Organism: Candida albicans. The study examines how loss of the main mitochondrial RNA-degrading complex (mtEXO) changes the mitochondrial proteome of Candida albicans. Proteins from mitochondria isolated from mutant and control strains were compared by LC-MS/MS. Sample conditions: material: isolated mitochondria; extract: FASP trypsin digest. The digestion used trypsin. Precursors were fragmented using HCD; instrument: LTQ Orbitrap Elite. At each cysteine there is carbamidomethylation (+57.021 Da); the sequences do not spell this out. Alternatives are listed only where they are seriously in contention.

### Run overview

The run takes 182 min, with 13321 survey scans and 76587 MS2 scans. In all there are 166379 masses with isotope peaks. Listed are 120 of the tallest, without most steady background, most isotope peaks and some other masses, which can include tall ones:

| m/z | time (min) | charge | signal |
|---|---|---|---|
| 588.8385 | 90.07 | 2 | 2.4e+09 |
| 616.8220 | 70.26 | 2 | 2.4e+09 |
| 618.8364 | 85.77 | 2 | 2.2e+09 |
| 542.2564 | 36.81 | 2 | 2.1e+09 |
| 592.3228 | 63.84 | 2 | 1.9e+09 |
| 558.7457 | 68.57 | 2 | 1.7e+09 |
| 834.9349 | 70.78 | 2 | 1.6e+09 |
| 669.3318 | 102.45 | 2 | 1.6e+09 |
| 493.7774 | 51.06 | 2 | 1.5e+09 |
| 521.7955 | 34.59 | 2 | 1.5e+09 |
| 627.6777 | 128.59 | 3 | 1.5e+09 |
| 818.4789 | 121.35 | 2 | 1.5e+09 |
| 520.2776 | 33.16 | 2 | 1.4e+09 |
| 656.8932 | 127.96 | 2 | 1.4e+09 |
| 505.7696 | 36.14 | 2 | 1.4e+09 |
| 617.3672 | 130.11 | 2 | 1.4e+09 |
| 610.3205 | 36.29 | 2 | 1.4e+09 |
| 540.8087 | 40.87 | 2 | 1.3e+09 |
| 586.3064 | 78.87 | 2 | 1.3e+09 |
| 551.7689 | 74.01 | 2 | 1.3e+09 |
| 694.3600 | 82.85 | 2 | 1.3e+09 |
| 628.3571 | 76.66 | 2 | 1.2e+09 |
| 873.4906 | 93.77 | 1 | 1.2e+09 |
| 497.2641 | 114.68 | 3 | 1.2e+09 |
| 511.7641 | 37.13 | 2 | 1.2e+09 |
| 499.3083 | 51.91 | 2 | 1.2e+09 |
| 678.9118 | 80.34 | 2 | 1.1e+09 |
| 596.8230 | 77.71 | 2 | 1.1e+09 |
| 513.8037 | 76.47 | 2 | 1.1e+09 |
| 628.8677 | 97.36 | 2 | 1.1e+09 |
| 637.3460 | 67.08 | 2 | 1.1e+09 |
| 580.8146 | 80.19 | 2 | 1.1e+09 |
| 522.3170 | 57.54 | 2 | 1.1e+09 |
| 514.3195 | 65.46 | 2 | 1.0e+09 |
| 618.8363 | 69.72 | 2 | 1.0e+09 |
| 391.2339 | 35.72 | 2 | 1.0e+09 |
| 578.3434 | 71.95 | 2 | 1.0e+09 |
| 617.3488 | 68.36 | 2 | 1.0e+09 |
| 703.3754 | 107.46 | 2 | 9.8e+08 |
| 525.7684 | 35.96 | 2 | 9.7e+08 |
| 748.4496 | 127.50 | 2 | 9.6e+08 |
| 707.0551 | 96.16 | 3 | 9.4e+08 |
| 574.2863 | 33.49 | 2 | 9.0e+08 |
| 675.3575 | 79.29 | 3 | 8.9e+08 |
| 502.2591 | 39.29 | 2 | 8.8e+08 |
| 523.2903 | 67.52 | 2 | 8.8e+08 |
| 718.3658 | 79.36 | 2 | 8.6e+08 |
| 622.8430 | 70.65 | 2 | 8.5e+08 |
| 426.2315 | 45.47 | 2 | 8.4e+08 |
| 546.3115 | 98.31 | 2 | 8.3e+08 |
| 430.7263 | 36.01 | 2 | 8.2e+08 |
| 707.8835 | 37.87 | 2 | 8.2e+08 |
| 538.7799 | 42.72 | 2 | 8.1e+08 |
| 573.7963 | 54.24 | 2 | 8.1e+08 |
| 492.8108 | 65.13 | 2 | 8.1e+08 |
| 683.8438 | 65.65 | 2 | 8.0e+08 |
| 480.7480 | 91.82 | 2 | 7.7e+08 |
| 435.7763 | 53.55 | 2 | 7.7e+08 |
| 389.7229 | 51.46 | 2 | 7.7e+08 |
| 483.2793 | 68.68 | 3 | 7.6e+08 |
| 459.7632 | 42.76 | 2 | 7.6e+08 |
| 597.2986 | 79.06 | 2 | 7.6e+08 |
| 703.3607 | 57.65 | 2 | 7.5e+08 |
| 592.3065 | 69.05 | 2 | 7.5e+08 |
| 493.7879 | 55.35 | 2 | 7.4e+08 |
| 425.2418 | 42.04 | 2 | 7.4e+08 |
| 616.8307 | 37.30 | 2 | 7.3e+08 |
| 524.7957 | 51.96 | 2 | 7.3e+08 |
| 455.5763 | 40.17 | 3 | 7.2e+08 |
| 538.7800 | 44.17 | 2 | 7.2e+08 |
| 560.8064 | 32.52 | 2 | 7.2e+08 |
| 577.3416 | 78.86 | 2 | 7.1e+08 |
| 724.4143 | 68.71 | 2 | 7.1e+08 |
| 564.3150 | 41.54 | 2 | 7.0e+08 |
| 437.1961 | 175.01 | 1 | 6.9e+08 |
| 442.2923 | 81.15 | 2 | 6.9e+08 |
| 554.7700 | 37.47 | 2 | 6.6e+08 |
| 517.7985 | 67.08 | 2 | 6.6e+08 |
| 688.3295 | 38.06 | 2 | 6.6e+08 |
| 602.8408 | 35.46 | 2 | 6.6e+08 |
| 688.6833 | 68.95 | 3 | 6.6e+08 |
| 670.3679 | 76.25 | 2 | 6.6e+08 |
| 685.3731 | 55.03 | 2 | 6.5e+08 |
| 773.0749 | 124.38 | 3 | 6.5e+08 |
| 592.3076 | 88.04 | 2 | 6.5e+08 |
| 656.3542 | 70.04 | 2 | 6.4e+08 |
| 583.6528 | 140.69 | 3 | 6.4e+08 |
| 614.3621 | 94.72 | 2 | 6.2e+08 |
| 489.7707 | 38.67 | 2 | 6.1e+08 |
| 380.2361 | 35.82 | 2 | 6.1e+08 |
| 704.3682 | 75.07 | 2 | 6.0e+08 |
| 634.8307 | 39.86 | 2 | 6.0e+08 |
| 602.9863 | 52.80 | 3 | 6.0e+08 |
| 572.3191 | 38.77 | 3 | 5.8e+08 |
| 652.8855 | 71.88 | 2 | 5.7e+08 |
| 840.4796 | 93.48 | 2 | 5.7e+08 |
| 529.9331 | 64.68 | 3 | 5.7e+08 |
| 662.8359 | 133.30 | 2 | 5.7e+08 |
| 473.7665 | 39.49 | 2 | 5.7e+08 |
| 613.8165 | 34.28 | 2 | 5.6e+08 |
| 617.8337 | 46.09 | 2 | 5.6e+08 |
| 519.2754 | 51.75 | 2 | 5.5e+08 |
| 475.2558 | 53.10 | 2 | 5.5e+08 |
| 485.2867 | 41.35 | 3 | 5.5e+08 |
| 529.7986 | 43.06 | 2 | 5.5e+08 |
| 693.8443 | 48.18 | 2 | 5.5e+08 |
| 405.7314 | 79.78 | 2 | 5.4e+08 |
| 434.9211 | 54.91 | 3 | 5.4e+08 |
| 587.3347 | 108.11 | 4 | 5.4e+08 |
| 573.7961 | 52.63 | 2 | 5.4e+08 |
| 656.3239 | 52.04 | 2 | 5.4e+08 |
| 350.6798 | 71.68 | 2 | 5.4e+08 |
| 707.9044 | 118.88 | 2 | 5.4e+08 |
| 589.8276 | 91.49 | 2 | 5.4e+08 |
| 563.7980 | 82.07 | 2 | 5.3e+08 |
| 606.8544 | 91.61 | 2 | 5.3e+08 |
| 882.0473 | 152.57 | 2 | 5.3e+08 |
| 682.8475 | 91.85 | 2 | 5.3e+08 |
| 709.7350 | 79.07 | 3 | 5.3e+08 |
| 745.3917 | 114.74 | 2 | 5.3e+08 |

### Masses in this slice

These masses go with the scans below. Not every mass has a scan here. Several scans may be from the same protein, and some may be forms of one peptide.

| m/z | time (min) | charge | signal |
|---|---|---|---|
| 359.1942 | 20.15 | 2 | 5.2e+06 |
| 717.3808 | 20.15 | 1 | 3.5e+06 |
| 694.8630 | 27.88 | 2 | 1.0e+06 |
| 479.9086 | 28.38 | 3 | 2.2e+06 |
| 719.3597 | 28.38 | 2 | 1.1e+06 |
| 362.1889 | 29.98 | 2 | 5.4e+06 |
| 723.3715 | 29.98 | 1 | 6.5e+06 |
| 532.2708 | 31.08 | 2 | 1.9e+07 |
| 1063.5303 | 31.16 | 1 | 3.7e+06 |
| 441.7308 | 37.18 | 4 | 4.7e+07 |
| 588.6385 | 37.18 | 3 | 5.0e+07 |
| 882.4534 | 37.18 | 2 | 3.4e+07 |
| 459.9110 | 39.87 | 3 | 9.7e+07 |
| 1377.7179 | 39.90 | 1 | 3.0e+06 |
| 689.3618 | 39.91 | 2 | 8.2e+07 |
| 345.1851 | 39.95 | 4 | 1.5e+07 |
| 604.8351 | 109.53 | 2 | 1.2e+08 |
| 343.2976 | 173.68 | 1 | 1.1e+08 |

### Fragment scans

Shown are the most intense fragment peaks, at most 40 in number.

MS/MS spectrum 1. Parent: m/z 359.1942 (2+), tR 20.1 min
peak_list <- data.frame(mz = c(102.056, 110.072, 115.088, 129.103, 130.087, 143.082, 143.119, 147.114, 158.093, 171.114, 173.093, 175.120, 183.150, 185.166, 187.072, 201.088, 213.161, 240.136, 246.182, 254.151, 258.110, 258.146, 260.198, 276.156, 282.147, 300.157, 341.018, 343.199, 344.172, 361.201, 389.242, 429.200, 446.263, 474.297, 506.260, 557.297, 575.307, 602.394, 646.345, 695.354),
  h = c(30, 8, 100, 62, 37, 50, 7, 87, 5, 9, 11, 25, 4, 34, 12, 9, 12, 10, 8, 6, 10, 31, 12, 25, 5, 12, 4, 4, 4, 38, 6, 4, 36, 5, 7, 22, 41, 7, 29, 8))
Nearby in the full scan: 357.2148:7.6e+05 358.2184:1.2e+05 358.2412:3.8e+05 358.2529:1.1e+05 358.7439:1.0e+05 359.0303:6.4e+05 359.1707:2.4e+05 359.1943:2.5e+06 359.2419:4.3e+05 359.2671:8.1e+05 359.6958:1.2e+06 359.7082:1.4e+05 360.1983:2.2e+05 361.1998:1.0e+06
Possible sequences:
  AAEGLEK (confidence 98%)
Protein: Translocon subunit (CAALFM_C306750WA, A0A1D8PKK1)
Fragment matches: 147.114 [y1] | 276.156 [y2] | 389.242 [y3] | 446.263 [y4] | 575.307 [y5] | 646.345 [y6] | 143.082 [b2] | 129.103 [y1-H2O] | 130.087 [y1-NH3] | 258.146 [y2-H2O] | 557.297 [y5-H2O] | 115.088 [a2] | 143.119 [internal-GL-CO] | 171.114 [internal-GL] | 173.093 [internal-AE-CO] | 187.072 [internal-EG] | 201.088 [internal-AE] | 258.110 [internal-AEG] | 282.147 [internal-EGL-H2O] | 300.157 [internal-EGL] | 429.200 [internal-EGLE] | 102.056 [Imm-E]

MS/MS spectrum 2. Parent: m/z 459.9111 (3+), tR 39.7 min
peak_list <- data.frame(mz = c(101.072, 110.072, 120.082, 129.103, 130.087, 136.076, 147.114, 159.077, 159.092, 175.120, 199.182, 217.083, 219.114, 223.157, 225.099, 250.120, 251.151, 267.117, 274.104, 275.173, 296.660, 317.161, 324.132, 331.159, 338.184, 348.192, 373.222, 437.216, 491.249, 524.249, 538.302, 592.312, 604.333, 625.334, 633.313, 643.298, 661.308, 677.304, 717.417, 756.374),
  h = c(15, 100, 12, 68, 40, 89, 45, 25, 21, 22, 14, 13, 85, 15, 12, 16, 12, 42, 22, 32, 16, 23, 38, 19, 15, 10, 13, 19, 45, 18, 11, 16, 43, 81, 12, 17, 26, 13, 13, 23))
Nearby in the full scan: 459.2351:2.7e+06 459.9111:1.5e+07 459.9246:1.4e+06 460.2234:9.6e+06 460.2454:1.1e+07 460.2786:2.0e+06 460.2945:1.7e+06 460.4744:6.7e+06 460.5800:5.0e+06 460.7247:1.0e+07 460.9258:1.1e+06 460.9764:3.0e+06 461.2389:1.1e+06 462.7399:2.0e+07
Possible sequences:
  DAHISHIISEGAK (confidence 99%)
Protein: HIG1 domain-containing protein (CAALFM_C108610CA, Q59QA9)
Fragment matches: 147.114 [y1] | 275.173 [y3] | 491.249 [y5] | 604.333 [y6] | 717.417 [y7] | 324.132 [b3] | 437.216 [b4] | 219.114 [b4++] | 524.249 [b5] | 661.308 [b6] | 331.159 [b6++] | 129.103 [y1-H2O] | 130.087 [y1-NH3] | 643.298 [b6-H2O] | 159.077 [a2] | 633.313 [a6] | 217.083 [internal-SE] | 223.157 [internal-HI-CO] | 225.099 [internal-SH] | 251.151 [internal-HI] | 274.104 [internal-SEG] | 338.184 [internal-HIS] | 110.072 [Imm-H]

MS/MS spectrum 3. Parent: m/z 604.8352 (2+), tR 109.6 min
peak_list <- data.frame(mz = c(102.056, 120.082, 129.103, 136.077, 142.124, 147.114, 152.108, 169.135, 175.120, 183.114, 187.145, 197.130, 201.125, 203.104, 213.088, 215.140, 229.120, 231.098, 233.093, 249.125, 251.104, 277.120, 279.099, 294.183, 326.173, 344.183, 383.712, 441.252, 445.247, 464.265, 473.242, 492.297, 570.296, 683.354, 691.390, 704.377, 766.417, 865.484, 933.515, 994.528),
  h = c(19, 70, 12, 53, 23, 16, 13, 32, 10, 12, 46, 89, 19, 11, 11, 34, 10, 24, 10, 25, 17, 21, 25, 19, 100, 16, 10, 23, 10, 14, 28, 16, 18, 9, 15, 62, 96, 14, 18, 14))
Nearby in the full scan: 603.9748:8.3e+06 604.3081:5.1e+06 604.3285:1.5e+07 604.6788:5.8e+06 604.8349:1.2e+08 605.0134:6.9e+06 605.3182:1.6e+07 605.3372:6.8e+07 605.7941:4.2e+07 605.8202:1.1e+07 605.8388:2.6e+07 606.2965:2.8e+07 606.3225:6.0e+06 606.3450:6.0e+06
Possible sequences:
  LTEVPVEFFK (confidence 99%)
Protein: Translocon subunit (CAALFM_C306750WA, A0A1D8PKK1)
Fragment matches: 147.114 [y1] | 294.183 [y2] | 441.252 [y3] | 570.296 [y4] | 766.417 [y6] | 383.712 [y6++] | 865.484 [y7] | 994.528 [y8] | 215.140 [b2] | 344.183 [b3] | 129.103 [y1-H2O] | 197.130 [b2-H2O] | 326.173 [b3-H2O] | 187.145 [a2] | 201.125 [internal-EV-CO] | 203.104 [internal-TE-CO] | 213.088 [internal-TE-H2O] | 229.120 [internal-EV] | 231.098 [internal-TE] | 249.125 [internal-EF-CO] | 277.120 [internal-EF] | 473.242 [internal-PVEF] | 102.056 [Imm-E] | 120.082 [Imm-F]

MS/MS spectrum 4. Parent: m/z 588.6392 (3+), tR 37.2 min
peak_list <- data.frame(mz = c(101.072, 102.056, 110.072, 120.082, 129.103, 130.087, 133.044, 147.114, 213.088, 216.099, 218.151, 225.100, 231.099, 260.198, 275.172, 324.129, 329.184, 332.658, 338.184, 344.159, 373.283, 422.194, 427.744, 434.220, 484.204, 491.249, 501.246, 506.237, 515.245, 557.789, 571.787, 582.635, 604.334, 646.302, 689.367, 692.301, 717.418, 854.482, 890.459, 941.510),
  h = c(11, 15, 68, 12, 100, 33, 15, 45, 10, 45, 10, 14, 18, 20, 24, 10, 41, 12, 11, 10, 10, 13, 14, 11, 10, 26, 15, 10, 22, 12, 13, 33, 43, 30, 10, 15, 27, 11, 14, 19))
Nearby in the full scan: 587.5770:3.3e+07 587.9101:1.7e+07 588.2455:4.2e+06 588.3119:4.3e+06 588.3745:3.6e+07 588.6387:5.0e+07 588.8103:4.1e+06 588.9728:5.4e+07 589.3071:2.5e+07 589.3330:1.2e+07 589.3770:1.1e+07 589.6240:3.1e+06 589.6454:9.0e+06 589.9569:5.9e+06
Against scan 2, the neutral mass is about 386.18 Da heavier. Recurring here: that scan's y1, y3, y5, y6 and y7.
Possible sequences:
  EEKDAHISHIISEGAK (confidence 99%)
Protein: HIG1 domain-containing protein (CAALFM_C108610CA, Q59QA9)
Fragment matches: 147.114 [y1] | 218.151 [y2] | 275.172 [y3] | 491.249 [y5] | 604.334 [y6] | 717.418 [y7] | 854.482 [y8] | 427.744 [y8++] | 941.510 [y9] | 689.367 [y13++] | 129.103 [y1-H2O] | 130.087 [y1-NH3] | 484.204 [b4-H2O] | 692.301 [b6-H2O] | 515.245 [b9-H2O++] | 571.787 [b10-H2O++] | 102.056 [a1] | 231.099 [a2] | 582.635 [parent-H2O+++] | 225.100 [internal-SH] | 338.184 [internal-HIS] | 110.072 [Imm-H]

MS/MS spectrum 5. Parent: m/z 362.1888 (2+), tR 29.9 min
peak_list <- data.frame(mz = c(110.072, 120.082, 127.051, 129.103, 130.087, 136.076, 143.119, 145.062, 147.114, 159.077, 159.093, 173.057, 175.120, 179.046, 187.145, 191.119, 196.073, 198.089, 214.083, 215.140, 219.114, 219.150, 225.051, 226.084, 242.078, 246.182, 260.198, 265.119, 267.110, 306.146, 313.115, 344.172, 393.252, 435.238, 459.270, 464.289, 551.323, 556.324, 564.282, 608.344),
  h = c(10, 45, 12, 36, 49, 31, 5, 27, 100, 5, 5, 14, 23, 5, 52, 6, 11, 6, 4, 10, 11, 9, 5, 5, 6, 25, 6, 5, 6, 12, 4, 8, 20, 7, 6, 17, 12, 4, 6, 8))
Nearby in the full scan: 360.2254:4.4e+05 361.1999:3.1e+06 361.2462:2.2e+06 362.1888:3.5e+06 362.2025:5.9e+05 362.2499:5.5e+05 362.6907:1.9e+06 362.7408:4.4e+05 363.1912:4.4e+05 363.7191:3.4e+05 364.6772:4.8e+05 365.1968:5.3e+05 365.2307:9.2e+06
Possible sequences:
  DGSAFVK (confidence 98%)
Protein: Translocon subunit (CAALFM_C306750WA, A0A1D8PKK1)
Fragment matches: 147.114 [y1] | 246.182 [y2] | 393.252 [y3] | 464.289 [y4] | 551.323 [y5] | 608.344 [y6] | 173.057 [b2] | 129.103 [y1-H2O] | 130.087 [y1-NH3] | 242.078 [b3-H2O] | 313.115 [b4-H2O] | 145.062 [a2] | 159.077 [internal-SA] | 191.119 [internal-AF-CO] | 219.114 [internal-AF] | 306.146 [internal-SAF] | 120.082 [Imm-F]

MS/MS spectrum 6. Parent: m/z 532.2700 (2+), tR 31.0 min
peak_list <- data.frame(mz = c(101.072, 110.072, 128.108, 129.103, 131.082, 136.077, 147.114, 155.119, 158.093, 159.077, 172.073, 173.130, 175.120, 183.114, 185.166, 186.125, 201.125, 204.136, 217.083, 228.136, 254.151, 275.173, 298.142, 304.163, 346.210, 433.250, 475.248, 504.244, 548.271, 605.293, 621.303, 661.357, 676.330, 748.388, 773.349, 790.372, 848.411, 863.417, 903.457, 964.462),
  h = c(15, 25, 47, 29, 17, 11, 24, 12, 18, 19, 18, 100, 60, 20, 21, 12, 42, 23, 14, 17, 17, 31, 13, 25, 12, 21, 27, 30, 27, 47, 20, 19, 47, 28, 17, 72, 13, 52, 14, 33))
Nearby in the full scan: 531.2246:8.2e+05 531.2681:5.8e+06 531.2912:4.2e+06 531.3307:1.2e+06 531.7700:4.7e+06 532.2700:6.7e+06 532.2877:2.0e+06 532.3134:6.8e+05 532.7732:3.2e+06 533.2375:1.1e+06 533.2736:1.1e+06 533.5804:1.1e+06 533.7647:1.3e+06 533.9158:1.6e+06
Possible sequences:
  VTDSLDSAAGK (confidence 99%)
Protein: Wh11p (WH11, A0A1D8PHF8)
Fragment matches: 147.114 [y1] | 204.136 [y2] | 275.173 [y3] | 346.210 [y4] | 548.271 [y6] | 661.357 [y7] | 748.388 [y8] | 863.417 [y9] | 964.462 [y10] | 201.125 [b2] | 129.103 [y1-H2O] | 186.125 [y2-H2O] | 183.114 [b2-H2O] | 298.142 [b3-H2O] | 173.130 [a2]
Looks chimeric with: ASLNATAEER, charge 2, m/z 531.27; its peaks: 159.077 [b2] | 175.120 [y1] | 304.163 [y2] | 504.244 [y4] | 605.293 [y5] | 676.330 [y6] | 790.372 [y7] | 903.457 [y8]

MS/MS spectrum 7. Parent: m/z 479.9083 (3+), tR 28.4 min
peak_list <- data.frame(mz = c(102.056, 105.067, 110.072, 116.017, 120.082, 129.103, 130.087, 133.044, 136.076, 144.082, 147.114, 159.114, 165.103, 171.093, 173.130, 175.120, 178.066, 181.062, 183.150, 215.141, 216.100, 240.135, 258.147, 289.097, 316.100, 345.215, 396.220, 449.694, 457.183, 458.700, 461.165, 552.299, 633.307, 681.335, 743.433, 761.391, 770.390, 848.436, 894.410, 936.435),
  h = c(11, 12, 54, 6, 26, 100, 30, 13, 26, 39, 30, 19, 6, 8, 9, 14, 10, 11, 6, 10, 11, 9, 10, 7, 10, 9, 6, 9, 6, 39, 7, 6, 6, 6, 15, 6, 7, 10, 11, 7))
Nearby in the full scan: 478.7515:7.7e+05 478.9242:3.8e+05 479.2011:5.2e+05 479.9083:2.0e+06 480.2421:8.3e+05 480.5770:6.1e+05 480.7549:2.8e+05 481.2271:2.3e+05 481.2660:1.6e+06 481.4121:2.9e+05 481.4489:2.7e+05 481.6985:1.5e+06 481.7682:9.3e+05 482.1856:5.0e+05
Possible sequences:
  CQKPDEKEYLK (confidence 90%)
Protein: Translocon subunit (CAALFM_C306750WA, A0A1D8PKK1)
Fragment matches: 147.114 [y1] | 552.299 [y4] | 289.097 [b2] | 129.103 [y1-H2O] | 130.087 [y1-NH3] | 396.220 [y6-H2O++] | 133.044 [a1] | 102.056 [Imm-E] | 136.076 [Imm-Y]

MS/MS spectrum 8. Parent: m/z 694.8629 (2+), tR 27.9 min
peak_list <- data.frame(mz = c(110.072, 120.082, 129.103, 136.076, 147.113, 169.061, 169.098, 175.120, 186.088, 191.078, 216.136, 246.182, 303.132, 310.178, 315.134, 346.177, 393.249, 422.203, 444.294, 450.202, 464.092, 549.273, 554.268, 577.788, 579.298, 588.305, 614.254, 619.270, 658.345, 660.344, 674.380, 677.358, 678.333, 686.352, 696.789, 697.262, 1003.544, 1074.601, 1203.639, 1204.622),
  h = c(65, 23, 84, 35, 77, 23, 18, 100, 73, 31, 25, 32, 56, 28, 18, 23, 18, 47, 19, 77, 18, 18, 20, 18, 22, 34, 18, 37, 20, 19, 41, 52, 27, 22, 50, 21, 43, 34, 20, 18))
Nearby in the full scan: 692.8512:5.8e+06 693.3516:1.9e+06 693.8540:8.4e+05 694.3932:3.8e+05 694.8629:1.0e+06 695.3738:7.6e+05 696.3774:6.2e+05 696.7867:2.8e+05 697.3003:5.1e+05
Possible sequences: none found

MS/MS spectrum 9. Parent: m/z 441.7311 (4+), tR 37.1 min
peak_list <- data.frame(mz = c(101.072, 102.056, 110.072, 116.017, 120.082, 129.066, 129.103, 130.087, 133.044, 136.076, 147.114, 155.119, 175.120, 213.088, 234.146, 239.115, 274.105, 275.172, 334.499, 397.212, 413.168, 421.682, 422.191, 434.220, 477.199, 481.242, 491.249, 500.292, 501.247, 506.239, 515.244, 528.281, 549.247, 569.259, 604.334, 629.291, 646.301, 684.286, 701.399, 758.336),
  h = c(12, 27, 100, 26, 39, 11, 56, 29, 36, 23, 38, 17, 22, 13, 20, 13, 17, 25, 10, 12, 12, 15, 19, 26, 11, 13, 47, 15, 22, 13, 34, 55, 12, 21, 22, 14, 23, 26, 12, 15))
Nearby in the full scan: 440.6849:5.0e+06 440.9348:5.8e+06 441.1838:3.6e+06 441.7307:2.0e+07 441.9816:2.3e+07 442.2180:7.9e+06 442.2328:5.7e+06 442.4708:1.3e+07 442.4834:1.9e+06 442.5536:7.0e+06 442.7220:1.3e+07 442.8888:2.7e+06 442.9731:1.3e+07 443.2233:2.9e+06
The same neutral mass as scan 4, at another charge and at about the same time. Shared peaks include scan 4's y1, y3, y5 and y6.
Possible sequences:
  EEKDAHISHIISEGAK (confidence 90%)
Protein: HIG1 domain-containing protein (CAALFM_C108610CA, Q59QA9)
Fragment matches: 147.114 [y1] | 275.172 [y3] | 491.249 [y5] | 604.334 [y6] | 129.103 [y1-H2O] | 130.087 [y1-NH3] | 515.244 [b9-H2O++] | 102.056 [a1] | 274.105 [internal-SEG] | 110.072 [Imm-H]

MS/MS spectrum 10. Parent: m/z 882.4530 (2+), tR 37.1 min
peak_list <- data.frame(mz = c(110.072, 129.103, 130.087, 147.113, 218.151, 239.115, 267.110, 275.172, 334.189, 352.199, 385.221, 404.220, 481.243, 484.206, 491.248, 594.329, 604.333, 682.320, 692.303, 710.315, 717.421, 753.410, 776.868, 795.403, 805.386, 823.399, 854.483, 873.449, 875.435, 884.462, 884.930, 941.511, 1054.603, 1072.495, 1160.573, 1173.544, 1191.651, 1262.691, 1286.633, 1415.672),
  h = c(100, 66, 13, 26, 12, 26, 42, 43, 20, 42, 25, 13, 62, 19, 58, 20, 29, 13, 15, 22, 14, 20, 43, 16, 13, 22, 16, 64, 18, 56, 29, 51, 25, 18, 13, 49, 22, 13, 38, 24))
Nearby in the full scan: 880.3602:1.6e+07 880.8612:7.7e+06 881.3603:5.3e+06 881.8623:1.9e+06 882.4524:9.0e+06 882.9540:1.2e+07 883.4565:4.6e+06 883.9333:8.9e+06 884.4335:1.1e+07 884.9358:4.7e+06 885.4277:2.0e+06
Same neutral mass as scan 9, at another charge and at about the same time. Recurring here: scan 9's y1, y3, y5 and y6.
Possible sequences:
  EEKDAHISHIISEGAK (confidence 99%)
Protein: HIG1 domain-containing protein (CAALFM_C108610CA, Q59QA9)
Fragment matches: 147.113 [y1] | 218.151 [y2] | 275.172 [y3] | 404.220 [y4] | 491.248 [y5] | 604.333 [y6] | 717.421 [y7] | 854.483 [y8] | 941.511 [y9] | 1054.603 [y10] | 1191.651 [y11] | 1262.691 [y12] | 753.410 [y14++] | 710.315 [b6] | 823.399 [b7] | 1160.573 [b10] | 129.103 [y1-H2O] | 130.087 [y1-NH3] | 484.206 [b4-H2O] | 692.303 [b6-H2O] | 805.386 [b7-H2O] | 682.320 [a6] | 795.403 [a7] | 873.449 [parent-H2O++] | 110.072 [Imm-H]

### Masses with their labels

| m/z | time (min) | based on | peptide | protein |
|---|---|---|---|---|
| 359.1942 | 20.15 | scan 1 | AAEGLEK | Translocon subunit (A0A1D8PKK1) |
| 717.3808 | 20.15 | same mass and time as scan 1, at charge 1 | AAEGLEK | Translocon subunit (A0A1D8PKK1) |
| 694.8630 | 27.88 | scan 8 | unassigned | - |
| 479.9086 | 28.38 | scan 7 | CQKPDEKEYLK | Translocon subunit (A0A1D8PKK1) |
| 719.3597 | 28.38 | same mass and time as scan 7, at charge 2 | CQKPDEKEYLK | Translocon subunit (A0A1D8PKK1) |
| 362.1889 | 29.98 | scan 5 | DGSAFVK | Translocon subunit (A0A1D8PKK1) |
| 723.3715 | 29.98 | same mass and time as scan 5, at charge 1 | DGSAFVK | Translocon subunit (A0A1D8PKK1) |
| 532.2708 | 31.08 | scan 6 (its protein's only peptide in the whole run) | VTDSLDSAAGK | WH11 (rests on one peptide) |
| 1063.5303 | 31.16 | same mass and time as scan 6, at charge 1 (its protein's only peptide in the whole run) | VTDSLDSAAGK | WH11 (rests on one peptide) |
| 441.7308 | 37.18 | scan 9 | EEKDAHISHIISEGAK | HIG1 domain-containing protein (Q59QA9) |
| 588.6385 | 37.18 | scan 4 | EEKDAHISHIISEGAK | HIG1 domain-containing protein (Q59QA9) |
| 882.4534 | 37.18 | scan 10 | EEKDAHISHIISEGAK | HIG1 domain-containing protein (Q59QA9) |
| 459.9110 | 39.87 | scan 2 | DAHISHIISEGAK | HIG1 domain-containing protein (Q59QA9) |
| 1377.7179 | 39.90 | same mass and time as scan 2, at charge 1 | DAHISHIISEGAK | HIG1 domain-containing protein (Q59QA9) |
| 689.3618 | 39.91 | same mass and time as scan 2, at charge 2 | DAHISHIISEGAK | HIG1 domain-containing protein (Q59QA9) |
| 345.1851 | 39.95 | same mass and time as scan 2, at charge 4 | DAHISHIISEGAK | HIG1 domain-containing protein (Q59QA9) |
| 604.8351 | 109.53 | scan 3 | LTEVPVEFFK | Translocon subunit (A0A1D8PKK1) |
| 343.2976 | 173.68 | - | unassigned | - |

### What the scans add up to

- Scans 1, 3, 5 and 7: 4 peptides of Translocon subunit (CAALFM_C306750WA, A0A1D8PKK1). These scans cover residues 2-25 and 27-37 of its 68 residues.
- Scans 2, 4, 9 and 10: 2 peptides of HIG1 domain-containing protein (CAALFM_C108610CA, Q59QA9). These scans cover residues 7-22 of its 213 residues.